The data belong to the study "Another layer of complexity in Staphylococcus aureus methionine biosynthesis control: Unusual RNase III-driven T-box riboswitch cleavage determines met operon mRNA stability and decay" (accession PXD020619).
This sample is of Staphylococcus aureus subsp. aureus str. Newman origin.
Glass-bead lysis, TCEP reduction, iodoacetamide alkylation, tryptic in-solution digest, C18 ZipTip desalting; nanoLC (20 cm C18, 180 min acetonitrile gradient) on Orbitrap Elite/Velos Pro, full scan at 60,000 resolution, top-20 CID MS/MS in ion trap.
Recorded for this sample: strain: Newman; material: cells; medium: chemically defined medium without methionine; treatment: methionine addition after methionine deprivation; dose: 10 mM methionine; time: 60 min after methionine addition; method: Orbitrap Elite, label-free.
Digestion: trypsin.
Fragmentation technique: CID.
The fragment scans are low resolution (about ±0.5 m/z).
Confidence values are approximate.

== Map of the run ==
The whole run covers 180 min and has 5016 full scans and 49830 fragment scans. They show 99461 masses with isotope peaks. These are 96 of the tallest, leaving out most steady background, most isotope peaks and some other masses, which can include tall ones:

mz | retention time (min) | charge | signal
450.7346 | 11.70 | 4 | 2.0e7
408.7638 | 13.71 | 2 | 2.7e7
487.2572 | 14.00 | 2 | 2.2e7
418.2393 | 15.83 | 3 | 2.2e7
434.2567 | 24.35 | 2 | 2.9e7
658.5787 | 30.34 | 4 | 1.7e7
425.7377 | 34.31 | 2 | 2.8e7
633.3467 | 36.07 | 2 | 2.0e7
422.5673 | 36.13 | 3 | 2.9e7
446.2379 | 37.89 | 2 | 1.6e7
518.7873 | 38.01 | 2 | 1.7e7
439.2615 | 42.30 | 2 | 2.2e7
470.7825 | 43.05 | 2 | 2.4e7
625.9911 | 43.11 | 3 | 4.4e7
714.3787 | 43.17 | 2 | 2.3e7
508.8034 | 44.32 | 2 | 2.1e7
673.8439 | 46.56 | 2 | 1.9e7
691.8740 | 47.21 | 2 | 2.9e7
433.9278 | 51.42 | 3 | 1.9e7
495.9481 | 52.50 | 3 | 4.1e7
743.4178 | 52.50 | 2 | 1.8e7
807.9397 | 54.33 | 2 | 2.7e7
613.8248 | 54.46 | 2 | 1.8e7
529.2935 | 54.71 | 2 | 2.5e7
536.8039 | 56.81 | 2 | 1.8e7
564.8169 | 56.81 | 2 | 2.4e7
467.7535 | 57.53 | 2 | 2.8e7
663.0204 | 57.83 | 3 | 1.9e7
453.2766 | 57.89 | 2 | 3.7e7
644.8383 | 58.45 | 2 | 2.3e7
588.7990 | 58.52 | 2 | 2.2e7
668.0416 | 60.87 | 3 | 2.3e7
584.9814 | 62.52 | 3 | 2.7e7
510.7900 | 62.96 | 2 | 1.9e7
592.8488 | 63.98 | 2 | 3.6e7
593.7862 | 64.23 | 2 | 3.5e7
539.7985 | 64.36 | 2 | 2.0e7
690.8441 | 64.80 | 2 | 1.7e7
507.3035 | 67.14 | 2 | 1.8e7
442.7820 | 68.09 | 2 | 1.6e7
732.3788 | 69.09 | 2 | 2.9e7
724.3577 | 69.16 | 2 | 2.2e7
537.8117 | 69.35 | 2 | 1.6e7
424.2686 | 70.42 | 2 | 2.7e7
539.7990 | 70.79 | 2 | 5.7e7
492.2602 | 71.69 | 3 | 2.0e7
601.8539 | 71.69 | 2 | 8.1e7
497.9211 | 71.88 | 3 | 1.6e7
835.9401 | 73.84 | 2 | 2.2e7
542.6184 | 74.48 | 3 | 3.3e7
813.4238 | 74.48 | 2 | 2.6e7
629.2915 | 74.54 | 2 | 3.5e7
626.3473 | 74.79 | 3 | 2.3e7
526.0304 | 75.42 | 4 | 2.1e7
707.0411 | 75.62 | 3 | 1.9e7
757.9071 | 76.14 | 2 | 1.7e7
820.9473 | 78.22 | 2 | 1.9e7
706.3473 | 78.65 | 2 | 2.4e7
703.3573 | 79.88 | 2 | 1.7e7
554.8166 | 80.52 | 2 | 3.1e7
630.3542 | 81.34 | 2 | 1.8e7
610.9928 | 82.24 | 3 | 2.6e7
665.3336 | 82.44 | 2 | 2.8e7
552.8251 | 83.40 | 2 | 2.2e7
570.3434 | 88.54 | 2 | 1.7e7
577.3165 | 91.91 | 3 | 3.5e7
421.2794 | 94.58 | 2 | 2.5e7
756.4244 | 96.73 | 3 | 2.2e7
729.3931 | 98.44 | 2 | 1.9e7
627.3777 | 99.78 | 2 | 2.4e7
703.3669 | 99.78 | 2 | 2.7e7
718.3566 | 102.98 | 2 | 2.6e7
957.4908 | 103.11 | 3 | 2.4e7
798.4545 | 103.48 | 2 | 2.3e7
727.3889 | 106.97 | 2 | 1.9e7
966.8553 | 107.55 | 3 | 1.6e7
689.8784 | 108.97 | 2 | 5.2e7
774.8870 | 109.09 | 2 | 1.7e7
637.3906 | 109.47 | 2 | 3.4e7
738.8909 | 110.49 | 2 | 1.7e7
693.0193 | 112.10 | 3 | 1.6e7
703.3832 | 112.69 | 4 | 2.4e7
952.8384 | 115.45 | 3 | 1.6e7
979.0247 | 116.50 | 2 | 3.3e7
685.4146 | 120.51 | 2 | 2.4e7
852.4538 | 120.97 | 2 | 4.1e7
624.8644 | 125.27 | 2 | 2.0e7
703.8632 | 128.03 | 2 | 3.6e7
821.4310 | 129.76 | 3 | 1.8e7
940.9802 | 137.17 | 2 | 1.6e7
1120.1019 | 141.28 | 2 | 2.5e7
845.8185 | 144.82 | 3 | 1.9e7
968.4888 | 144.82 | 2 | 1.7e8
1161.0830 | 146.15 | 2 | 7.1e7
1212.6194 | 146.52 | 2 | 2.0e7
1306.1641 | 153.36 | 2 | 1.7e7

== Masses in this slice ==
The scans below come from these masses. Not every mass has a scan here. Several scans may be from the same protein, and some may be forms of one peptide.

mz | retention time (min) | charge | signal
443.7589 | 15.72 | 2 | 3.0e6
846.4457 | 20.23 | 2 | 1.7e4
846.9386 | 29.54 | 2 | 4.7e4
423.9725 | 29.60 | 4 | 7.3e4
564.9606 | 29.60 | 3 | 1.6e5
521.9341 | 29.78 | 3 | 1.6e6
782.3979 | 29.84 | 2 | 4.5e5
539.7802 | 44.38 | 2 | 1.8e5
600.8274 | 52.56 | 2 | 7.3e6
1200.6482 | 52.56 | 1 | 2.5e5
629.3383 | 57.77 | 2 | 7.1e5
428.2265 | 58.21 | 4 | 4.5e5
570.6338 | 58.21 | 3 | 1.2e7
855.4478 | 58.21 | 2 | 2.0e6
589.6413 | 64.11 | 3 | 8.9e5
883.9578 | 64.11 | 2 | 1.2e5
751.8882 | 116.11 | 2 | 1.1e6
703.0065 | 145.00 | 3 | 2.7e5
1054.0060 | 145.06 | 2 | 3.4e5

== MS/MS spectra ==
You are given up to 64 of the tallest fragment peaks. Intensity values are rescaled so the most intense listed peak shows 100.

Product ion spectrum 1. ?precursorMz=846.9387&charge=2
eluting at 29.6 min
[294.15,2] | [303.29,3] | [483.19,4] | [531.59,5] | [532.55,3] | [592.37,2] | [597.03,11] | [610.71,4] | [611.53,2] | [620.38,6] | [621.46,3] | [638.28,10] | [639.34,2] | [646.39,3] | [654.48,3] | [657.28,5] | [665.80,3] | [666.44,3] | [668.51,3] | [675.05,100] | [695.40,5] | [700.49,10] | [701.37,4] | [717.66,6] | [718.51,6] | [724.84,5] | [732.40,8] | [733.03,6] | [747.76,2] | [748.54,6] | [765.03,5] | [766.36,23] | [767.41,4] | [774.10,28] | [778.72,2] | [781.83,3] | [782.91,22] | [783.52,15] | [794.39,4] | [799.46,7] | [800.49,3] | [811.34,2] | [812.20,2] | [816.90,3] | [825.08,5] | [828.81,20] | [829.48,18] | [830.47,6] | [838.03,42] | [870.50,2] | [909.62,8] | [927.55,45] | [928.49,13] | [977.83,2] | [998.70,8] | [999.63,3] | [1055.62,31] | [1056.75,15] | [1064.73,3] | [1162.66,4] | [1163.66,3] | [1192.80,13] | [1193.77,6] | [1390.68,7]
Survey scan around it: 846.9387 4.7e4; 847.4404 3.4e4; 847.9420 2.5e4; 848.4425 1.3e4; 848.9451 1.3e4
Peak annotations: 303.29 is y2 | 483.19 is b6-H2O | 597.03 is y11 2+ | 620.38 is b7-H2O | 621.46 is b7-H2O isotope | 638.28 is b7 | 639.34 is b7 isotope | 646.39 is y12 2+ | 675.05 is y13 2+ | 695.40 is b8 | 732.40 is y14 2+ | 766.36 is b9 | 767.41 is b9 isotope | 774.10 is b16 2+ or y15-H2O 2+ | 782.91 is y15 2+ | 830.47 is y7 | 838.03 is prec-H2O 2+ | 909.62 is y8-H2O | 927.55 is y8 | 928.49 is y8 isotope | 998.70 is y9 | 999.63 is y9 isotope | 1055.62 is y10 | 1056.75 is y10 isotope | 1162.66 is b13 | 1163.66 is b13 isotope | 1192.80 is y11 | 1193.77 is y11 isotope | 1390.68 is b15
Plausible peptides: {"AGTN(deam)GVHGAPLGEVERK": "firm"}

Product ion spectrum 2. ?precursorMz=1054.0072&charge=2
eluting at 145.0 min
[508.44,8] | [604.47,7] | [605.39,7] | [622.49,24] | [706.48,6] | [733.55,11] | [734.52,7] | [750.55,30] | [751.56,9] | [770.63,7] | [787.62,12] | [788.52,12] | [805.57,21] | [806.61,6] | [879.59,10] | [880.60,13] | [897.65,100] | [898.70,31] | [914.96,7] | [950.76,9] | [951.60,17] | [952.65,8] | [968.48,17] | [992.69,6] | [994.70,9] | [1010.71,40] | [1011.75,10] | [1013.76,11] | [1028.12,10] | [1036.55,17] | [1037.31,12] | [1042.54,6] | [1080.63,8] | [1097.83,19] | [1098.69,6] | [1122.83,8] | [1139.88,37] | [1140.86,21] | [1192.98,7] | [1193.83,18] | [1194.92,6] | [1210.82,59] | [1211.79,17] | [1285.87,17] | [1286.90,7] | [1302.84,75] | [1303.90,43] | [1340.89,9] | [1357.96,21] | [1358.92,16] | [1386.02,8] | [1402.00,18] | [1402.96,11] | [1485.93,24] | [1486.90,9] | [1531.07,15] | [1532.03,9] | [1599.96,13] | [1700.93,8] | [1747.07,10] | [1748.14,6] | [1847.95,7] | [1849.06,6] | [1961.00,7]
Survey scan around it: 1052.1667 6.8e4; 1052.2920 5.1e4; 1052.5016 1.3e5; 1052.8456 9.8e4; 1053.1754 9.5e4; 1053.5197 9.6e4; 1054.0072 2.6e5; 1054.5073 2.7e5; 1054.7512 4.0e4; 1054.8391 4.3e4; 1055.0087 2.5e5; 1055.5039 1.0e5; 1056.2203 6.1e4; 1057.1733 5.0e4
Peak annotations: 508.44 is y4 | 604.47 is y5-H2O | 622.49 is y5 | 706.48 is b6 | 733.55 is y6-NH3 | 734.52 is y6-NH3 isotope | 750.55 is y6 | 751.56 is y6 isotope | 787.62 is b7-H2O | 788.52 is b7-NH3 | 805.57 is b7 | 806.61 is b7 isotope | 879.59 is y7-H2O | 880.60 is y7-NH3 | 897.65 is y7 | 898.70 is y7 isotope | 951.60 is b8-NH3 | 952.65 is b8-NH3 isotope | 992.69 is y8-H2O | 1010.71 is y8 | 1011.75 is y8 isotope | 1080.63 is b9-NH3 | 1097.83 is b9 | 1098.69 is b9 isotope | 1122.83 is y9-NH3 | 1139.88 is y9 | 1140.86 is y9 isotope | 1193.83 is b10-NH3 | 1194.92 is b10-NH3 isotope | 1210.82 is b10 | 1211.79 is b10 isotope | 1285.87 is y10-NH3 | 1286.90 is y10-NH3 isotope | 1302.84 is y10 | 1303.90 is y10 isotope | 1340.89 is b11-NH3 | 1357.96 is b11 | 1358.92 is b11 isotope | 1402.00 is y11 | 1402.96 is y11 isotope | 1485.93 is b12 | 1486.90 is b12 isotope | 1531.07 is y12 | 1532.03 is y12 isotope | 1599.96 is b13 | 1700.93 is b14 | 1747.07 is y14 | 1748.14 is y14 isotope | 1847.95 is b15 | 1849.06 is b15 isotope | 1961.00 is b16
Plausible peptides: {"FNVSEEVYEIFQNTM(ox)LK": "firm"}

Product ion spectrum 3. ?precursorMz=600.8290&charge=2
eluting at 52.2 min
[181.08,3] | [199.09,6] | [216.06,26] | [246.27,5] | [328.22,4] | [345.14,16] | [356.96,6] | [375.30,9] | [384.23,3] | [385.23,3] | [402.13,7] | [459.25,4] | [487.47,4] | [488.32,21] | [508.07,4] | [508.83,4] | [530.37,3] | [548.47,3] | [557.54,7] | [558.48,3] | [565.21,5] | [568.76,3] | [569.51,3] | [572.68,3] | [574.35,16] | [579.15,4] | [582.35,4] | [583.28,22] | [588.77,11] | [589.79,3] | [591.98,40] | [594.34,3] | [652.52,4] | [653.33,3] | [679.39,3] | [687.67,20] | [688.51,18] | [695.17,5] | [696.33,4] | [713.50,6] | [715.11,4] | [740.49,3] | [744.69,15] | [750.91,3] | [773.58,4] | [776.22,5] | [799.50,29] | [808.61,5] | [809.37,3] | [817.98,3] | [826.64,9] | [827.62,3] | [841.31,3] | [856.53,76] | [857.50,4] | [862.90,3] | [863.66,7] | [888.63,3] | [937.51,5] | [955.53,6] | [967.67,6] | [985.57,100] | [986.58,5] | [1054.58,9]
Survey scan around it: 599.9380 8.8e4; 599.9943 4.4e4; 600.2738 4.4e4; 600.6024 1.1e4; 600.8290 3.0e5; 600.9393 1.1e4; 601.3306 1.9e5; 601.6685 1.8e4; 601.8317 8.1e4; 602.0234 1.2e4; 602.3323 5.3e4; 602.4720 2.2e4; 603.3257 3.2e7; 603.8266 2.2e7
Peak annotations: 199.09 is b2-NH3 | 216.06 is b2 | 246.27 is y2 | 328.22 is b3-NH3 | 345.14 is b3 | 375.30 is y3 | 384.23 is b4-H2O | 385.23 is b4-NH3 | 402.13 is b4 | 488.32 is y4 | 582.35 is b6-H2O | 583.28 is b6-NH3 | 591.98 is prec-H2O 2+ | 713.50 is b7 | 799.50 is y7 | 826.64 is b8 | 827.62 is b8 isotope | 856.53 is y8 | 857.50 is y8 isotope | 937.51 is b9-H2O | 955.53 is b9 | 985.57 is y9 | 986.58 is y9 isotope | 1054.58 is b10
Plausible peptides: {"SQEGPTIIEVK": "firm"}

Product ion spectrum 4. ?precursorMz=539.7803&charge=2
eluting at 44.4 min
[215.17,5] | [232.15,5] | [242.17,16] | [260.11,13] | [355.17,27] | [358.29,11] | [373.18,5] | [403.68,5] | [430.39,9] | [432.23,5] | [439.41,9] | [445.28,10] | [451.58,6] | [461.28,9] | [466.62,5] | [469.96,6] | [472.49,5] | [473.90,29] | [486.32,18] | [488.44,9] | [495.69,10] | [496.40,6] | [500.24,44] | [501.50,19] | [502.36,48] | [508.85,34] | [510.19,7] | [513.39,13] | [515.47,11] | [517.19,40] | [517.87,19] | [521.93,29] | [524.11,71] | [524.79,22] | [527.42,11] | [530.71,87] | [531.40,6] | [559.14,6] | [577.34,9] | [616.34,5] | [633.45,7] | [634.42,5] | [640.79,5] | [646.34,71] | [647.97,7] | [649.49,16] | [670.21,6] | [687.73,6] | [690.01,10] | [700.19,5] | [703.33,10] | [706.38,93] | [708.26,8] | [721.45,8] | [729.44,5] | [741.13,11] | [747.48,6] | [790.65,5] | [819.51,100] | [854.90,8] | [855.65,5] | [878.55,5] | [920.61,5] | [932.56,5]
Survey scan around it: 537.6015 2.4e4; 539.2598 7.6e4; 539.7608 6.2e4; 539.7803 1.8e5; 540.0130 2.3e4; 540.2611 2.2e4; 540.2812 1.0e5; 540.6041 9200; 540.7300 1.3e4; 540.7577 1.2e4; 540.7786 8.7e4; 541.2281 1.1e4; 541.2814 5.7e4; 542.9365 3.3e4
Peak annotations: 232.15 is a2 | 242.17 is b2-H2O | 260.11 is b2 | 355.17 is b3-H2O | 358.29 is y3 | 373.18 is b3 | 430.39 is b4 | 445.28 is y4 | 502.36 is y5 | 530.71 is prec-H2O 2+ | 577.34 is b5 | 616.34 is b6-H2O | 634.42 is b6 | 649.49 is y6 | 703.33 is b7-H2O | 706.38 is y7 | 721.45 is b7 | 819.51 is y8 | 920.61 is y9 | 932.56 is b9
Plausible peptides: {"(cam)-TTIGFGSPNK": "fair"}

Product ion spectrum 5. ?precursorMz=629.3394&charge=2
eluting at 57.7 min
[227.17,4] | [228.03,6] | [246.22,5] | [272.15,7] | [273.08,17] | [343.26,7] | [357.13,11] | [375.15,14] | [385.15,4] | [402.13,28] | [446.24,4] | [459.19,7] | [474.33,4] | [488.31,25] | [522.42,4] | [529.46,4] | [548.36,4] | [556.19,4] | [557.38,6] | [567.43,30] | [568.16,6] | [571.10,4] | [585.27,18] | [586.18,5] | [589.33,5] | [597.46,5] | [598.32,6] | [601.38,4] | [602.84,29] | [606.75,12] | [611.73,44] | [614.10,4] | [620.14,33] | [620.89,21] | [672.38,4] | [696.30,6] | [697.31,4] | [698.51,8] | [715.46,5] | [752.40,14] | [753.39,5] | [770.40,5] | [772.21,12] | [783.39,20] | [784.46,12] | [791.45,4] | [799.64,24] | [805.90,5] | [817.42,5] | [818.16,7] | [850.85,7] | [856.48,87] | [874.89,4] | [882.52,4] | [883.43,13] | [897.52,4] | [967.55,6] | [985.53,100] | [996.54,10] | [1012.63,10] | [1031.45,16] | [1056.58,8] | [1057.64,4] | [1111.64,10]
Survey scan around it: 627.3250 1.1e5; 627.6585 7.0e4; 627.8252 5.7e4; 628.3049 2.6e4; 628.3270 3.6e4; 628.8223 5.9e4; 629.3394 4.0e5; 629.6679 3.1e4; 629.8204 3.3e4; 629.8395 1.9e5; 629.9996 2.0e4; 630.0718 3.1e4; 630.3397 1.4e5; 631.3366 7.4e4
Against scan 3, this peptide measures about 57.02 Da heavier. The peaks in common include that scan's y2, y3, y4, y7, y8 and y9. Shifted by that mass: that scan's b2 to 273.08, b3 to 402.13, b4 to 459.19, b7 to 770.40, b8 to 883.43.
Peak annotations: 246.22 is y2 | 273.08 is b2 | 357.13 is y3-H2O | 375.15 is y3 | 385.15 is b3-NH3 | 402.13 is b3 | 459.19 is b4 | 488.31 is y4 | 556.19 is b5 | 557.38 is y10 2+ | 601.38 is y5 | 620.14 is prec-H2O 2+ | 752.40 is b7-H2O | 770.40 is b7 | 799.64 is y7 | 856.48 is y8 | 883.43 is b8 | 967.55 is y9-H2O | 985.53 is y9 | 1111.64 is b10
Plausible peptides: {"(cam)-SQEGPTIIEVK": "fair"}

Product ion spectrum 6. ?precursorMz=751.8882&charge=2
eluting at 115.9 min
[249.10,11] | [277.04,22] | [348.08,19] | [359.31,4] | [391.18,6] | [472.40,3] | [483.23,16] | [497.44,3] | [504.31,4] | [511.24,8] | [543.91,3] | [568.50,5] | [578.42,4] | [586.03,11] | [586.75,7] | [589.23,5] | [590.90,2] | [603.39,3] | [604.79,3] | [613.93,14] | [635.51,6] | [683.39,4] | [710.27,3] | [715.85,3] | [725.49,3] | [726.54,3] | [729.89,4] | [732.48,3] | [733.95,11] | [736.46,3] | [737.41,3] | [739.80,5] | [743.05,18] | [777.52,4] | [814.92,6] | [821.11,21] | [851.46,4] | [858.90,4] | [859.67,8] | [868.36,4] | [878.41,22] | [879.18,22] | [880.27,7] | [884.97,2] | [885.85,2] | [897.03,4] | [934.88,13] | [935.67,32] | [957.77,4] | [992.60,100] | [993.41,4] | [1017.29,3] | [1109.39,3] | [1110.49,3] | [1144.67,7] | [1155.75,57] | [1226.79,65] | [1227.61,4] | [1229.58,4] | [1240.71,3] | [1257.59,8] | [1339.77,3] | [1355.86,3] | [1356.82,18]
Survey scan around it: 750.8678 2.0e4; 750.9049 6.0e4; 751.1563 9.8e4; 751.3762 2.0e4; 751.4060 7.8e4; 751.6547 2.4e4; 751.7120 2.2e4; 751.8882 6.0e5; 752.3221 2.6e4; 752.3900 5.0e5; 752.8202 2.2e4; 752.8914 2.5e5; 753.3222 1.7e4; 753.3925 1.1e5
Peak annotations: 249.10 is a2 | 277.04 is b2 | 348.08 is b3 | 359.31 is y3 | 472.40 is y4 | 483.23 is a4 | 511.24 is b4 | 568.50 is b5 | 578.42 is y9 2+ | 613.93 is y10 2+ | 635.51 is y5 | 732.48 is y6-NH3 | 736.46 is b6-H2O | 743.05 is prec-H2O 2+ | 851.46 is b7-NH3 | 868.36 is b7 | 935.67 is y7 | 992.60 is y8 | 993.41 is y8 isotope | 1144.67 is b9 | 1155.75 is y9 | 1226.79 is y10 | 1227.61 is y10 isotope | 1240.71 is b10-NH3 | 1257.59 is b10 | 1339.77 is b11-NH3 | 1355.86 is y11 | 1356.82 is b11
Plausible peptides: {"FEAYGWNYLLVK": "firm"}

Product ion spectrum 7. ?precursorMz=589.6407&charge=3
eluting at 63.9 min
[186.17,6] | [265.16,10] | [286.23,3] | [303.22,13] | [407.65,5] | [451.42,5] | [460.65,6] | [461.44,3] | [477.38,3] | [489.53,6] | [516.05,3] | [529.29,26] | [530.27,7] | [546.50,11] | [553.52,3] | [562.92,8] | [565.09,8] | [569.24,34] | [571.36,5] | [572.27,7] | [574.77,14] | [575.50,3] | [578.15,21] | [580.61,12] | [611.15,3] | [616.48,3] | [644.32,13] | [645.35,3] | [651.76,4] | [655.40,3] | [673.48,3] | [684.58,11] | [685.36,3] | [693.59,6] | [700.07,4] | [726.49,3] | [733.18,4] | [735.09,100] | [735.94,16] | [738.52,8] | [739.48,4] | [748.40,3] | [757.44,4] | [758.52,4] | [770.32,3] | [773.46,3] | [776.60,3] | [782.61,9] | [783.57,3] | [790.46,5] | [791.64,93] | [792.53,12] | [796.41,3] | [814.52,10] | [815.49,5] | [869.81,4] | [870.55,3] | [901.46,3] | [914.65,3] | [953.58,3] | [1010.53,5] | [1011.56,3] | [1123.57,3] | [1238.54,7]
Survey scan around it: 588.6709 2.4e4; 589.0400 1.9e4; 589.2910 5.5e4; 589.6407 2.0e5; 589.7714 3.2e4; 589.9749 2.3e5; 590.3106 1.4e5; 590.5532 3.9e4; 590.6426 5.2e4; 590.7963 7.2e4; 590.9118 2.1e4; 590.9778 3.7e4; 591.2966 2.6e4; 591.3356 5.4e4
Peak annotations: 186.17 is b1 | 265.16 is y4 2+ or b4-H2O 2+ | 286.23 is y2-NH3 | 303.22 is y2 | 477.38 is b7 2+ | 529.29 is y4 | 546.50 is y9 2+ | 644.32 is y5 | 645.35 is y5 isotope | 684.58 is y11 2+ | 735.09 is y12 2+ | 757.44 is y6 | 773.46 is b6-NH3 | 782.61 is y13-H2O 2+ | 790.46 is b6 | 791.64 is y13 2+ | 814.52 is y7 | 815.49 is y7 isotope | 953.58 is b7 | 1010.53 is b8 | 1011.56 is b8 isotope | 1123.57 is b9 | 1238.54 is b10
Plausible peptides: {"(cam)-KLTFENYGLDPEKR": "fair", "K(cam)LTFENYGLDPEKR": "speculative"}
These differ only in where the modification sits.

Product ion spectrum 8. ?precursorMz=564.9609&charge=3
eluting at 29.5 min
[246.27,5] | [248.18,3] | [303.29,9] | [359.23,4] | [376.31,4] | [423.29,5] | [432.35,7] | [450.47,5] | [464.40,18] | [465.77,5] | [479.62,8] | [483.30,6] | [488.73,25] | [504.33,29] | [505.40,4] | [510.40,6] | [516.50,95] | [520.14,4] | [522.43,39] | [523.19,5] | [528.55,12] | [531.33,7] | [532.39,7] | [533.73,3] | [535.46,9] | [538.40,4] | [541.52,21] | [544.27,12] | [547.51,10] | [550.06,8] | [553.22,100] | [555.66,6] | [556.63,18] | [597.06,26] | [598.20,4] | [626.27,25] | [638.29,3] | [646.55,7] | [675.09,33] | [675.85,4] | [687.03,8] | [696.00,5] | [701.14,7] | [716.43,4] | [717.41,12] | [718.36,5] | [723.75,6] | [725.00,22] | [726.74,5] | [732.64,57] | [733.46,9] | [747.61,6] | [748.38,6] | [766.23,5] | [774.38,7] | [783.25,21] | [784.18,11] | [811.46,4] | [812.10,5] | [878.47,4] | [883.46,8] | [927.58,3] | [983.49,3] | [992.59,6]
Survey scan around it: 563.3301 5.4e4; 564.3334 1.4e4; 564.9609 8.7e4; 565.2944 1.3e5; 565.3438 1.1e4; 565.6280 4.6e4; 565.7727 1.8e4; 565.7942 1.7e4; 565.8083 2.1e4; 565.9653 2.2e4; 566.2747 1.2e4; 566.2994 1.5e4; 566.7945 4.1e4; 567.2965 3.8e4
The same neutral mass as scan 1, at another charge and at about the same time. The peaks in common include that scan's b9, y2, y8, y11 2+, y12 2+, y13 2+, y14 2+ and y15 2+.
Peak annotations: 303.29 is y2 | 464.40 is y8 2+ | 488.73 is b11 2+ or y14 3+ | 522.43 is y15 3+ | 528.55 is y10 2+ | 531.33 is y4 | 541.52 is y16 3+ | 597.06 is y11 2+ | 638.29 is b7 | 646.55 is y12 2+ | 675.09 is y13 2+ | 696.00 is b15 2+ | 717.41 is y6 | 718.36 is y6 isotope | 732.64 is y14 2+ | 766.23 is b9 | 783.25 is y15 2+ | 811.46 is y16 2+ | 927.58 is y8
Plausible peptides: {"AGTN(deam)GVHGAPLGEVERK": "good"}

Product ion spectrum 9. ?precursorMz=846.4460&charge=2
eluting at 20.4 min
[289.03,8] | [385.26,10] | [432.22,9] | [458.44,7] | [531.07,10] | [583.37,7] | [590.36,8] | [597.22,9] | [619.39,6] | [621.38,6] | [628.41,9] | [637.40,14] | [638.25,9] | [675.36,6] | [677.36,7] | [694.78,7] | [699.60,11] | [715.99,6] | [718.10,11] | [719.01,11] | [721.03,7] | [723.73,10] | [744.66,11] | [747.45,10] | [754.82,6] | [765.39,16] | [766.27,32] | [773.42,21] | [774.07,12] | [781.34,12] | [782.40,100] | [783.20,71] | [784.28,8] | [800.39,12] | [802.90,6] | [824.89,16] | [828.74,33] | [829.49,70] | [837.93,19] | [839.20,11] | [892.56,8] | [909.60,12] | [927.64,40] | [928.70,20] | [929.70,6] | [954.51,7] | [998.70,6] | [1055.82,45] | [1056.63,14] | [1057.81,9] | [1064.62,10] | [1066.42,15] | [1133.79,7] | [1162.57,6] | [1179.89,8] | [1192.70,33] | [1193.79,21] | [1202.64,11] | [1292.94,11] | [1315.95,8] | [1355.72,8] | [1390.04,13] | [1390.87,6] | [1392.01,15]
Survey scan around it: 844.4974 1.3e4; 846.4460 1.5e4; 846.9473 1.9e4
Compared with scan 1, this peptide measures about 0.99 Da lighter. Shared peaks include scan 1's y8, y9, y10, y11 and y11 2+.
Peak annotations: 432.22 is y3 | 597.22 is y11 2+ | 619.39 is b7-H2O | 637.40 is b7 | 677.36 is b8-NH3 | 699.60 is y6-H2O | 747.45 is b9-H2O | 765.39 is b9 | 782.40 is y15 2+ | 909.60 is y8-H2O | 927.64 is y8 | 928.70 is y8 isotope | 998.70 is y9 | 1055.82 is y10 | 1056.63 is y10 isotope | 1133.79 is a13 | 1192.70 is y11 | 1193.79 is y11 isotope
Plausible peptides: {"AGTNGVHGAPLGEVERK": "firm"}

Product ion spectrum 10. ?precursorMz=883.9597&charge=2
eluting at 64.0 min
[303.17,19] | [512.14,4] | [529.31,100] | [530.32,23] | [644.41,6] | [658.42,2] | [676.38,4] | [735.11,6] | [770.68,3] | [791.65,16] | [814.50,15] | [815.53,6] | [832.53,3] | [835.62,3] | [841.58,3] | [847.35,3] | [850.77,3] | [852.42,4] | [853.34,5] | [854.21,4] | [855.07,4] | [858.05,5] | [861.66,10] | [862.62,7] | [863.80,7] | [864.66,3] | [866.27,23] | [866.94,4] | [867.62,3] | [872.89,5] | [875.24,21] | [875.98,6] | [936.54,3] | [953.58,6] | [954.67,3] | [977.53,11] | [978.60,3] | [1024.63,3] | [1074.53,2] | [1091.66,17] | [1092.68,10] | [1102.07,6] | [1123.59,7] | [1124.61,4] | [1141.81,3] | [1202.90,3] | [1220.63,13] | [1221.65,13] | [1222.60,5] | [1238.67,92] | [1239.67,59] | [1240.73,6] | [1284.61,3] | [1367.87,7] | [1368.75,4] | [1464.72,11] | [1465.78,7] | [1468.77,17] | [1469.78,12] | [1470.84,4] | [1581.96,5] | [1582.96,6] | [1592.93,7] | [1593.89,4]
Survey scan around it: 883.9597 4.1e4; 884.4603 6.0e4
Peak annotations: 303.17 is y2 | 529.31 is y4 | 644.41 is y5 | 658.42 is b5-H2O | 676.38 is b5 | 735.11 is y12 2+ | 791.65 is y13 2+ | 814.50 is y7 | 815.53 is y7 isotope | 875.24 is prec-H2O 2+ | 936.54 is b7-NH3 | 953.58 is b7 | 954.67 is b7 isotope | 977.53 is y8 | 978.60 is y8 isotope | 1074.53 is y9-NH3 | 1091.66 is y9 | 1092.68 is y9 isotope | 1123.59 is b9 | 1124.61 is b9 isotope | 1220.63 is y10 | 1221.65 is b10-NH3 | 1222.60 is b10-NH3 isotope | 1238.67 is b10 | 1239.67 is b10 isotope | 1464.72 is b12 | 1465.78 is b12 isotope | 1468.77 is y12 | 1469.78 is y12 isotope | 1581.96 is y13 | 1592.93 is b13 | 1593.89 is b13 isotope
Plausible peptides: {"(cam)-KLTFENYGLDPEKR": "fair", "K(cam)LTFENYGLDPEKR": "speculative"}
These differ only in where the modification sits.

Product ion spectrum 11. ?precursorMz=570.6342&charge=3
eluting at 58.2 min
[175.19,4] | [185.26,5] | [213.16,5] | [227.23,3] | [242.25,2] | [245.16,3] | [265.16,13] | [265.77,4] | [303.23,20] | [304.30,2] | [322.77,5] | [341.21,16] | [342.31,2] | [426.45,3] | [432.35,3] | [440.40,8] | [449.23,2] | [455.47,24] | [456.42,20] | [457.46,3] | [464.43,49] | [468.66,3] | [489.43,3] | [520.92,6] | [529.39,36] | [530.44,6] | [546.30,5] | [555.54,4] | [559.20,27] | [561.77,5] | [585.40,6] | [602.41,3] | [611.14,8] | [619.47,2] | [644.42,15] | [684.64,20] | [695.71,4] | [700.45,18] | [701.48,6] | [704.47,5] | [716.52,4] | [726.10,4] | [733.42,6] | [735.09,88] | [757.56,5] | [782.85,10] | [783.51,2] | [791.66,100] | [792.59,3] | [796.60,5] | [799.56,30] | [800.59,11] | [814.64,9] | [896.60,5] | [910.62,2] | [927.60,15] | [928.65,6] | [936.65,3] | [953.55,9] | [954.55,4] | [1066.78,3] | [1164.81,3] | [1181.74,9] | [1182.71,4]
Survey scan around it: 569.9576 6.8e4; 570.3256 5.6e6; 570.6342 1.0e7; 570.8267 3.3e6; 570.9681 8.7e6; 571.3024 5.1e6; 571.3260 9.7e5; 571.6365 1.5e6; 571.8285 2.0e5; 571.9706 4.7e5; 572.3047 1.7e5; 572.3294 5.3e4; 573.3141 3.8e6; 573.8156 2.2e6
Peak annotations: 175.19 is y1 | 242.25 is b2 | 265.16 is y4 2+ | 303.23 is y2 | 322.77 is y5 2+ | 432.35 is y3 | 489.43 is y8 2+ | 529.39 is y4 | 530.44 is y4 isotope | 546.30 is y9 2+ | 619.47 is b5 | 644.42 is y5 | 684.64 is y11 2+ | 704.47 is b12 2+ | 716.52 is b6-NH3 | 733.42 is b6 | 735.09 is y12 2+ | 757.56 is y6 | 791.66 is y13 2+ | 814.64 is y7 | 896.60 is b7 | 953.55 is b8 | 954.55 is b8 isotope | 1066.78 is b9 | 1181.74 is b10 | 1182.71 is b10 isotope
Plausible peptides: {"KLTFENYGLDPEKR": "firm"}

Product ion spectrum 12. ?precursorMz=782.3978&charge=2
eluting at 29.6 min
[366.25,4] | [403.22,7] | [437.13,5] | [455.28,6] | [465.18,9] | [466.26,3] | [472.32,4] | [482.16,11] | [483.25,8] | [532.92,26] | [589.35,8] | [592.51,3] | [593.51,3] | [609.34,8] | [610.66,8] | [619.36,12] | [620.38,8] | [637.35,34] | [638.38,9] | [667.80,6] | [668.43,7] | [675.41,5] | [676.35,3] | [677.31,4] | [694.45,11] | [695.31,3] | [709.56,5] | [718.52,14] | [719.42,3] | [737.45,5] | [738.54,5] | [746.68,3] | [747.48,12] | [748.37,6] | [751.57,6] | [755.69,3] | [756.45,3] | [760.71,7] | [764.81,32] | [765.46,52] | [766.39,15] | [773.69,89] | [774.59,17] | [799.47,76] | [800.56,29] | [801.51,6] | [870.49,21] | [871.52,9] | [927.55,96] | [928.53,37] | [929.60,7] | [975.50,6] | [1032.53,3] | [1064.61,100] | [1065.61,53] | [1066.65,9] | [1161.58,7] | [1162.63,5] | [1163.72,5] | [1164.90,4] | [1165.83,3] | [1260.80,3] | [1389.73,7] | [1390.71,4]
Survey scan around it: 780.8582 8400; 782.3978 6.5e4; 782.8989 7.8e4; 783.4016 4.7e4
Compared with scan 9, this peptide measures about 128.10 Da lighter. The peaks in common include scan 9's b7 and b9. Moved by the same mass, divided by the ion's charge: scan 9's y8 to 799.47 (y7 here), y9 to 870.49 (y8 here), y10 to 927.55 (y9 here), y11 to 1064.61 (y10 here), y11 2+ to 532.92 (y10 2+ here).
Peak annotations: 403.22 is y3 | 472.32 is a6 | 482.16 is b6-H2O | 532.92 is y10 2+ | 589.35 is y5 | 609.34 is a7 | 619.36 is b7-H2O | 637.35 is b7 | 638.38 is b7 isotope | 677.31 is b8-NH3 | 694.45 is b8 | 695.31 is b8 isotope | 718.52 is y14 2+ | 737.45 is a9 | 765.46 is b9 | 766.39 is b9 isotope | 773.69 is prec-H2O 2+ | 799.47 is y7 | 800.56 is y7 isotope | 870.49 is y8 | 871.52 is y8 isotope | 927.55 is y9 | 928.53 is y9 isotope | 975.50 is b11 | 1032.53 is b12 | 1064.61 is y10 | 1065.61 is y10 isotope | 1161.58 is b13 | 1162.63 is b13 isotope | 1163.72 is y11 | 1164.90 is y11 isotope | 1260.80 is b14 | 1389.73 is b15 | 1390.71 is b15 isotope
Plausible peptides: {"AGTNGVHGAPLGEVER": "firm"}

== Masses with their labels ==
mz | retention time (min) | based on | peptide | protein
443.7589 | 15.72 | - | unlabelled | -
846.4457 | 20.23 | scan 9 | AGTNGVHGAPLGEVERK | tkt
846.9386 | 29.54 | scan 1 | AGTN(deam)GVHGAPLGEVERK | tkt
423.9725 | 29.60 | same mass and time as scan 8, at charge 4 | AGTN(deam)GVHGAPLGEVERK | tkt
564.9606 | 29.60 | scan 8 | AGTN(deam)GVHGAPLGEVERK | tkt
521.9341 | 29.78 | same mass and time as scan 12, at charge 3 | AGTNGVHGAPLGEVER | tkt
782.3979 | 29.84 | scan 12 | AGTNGVHGAPLGEVER | tkt
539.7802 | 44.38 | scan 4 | (cam)-TTIGFGSPNK (uncertain) | tkt, if the peptide is right
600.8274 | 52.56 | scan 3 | SQEGPTIIEVK | tkt
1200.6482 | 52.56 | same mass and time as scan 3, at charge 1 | SQEGPTIIEVK | tkt
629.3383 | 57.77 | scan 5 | (cam)-SQEGPTIIEVK (uncertain) | tkt, if the peptide is right
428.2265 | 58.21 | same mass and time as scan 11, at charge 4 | KLTFENYGLDPEKR | tkt
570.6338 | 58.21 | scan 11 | KLTFENYGLDPEKR | tkt
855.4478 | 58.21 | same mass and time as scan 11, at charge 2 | KLTFENYGLDPEKR | tkt
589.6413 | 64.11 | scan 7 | (cam)-KLTFENYGLDPEKR (site uncertain) | tkt
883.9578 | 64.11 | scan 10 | (cam)-KLTFENYGLDPEKR (site uncertain) | tkt
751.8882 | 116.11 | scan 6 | FEAYGWNYLLVK | tkt
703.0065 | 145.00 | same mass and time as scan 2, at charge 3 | FNVSEEVYEIFQNTM(ox)LK | tkt
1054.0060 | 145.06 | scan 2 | FNVSEEVYEIFQNTM(ox)LK | tkt

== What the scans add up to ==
- Scans 1, 2, 3, 6, 7, 8, 9, 10, 11 and 12: 6 peptides of Transketolase (tkt, P66962). These scans cover residues 206-217, 234-244 and 255-301 of its 662 residues. Scans 4 and 5 may belong here too.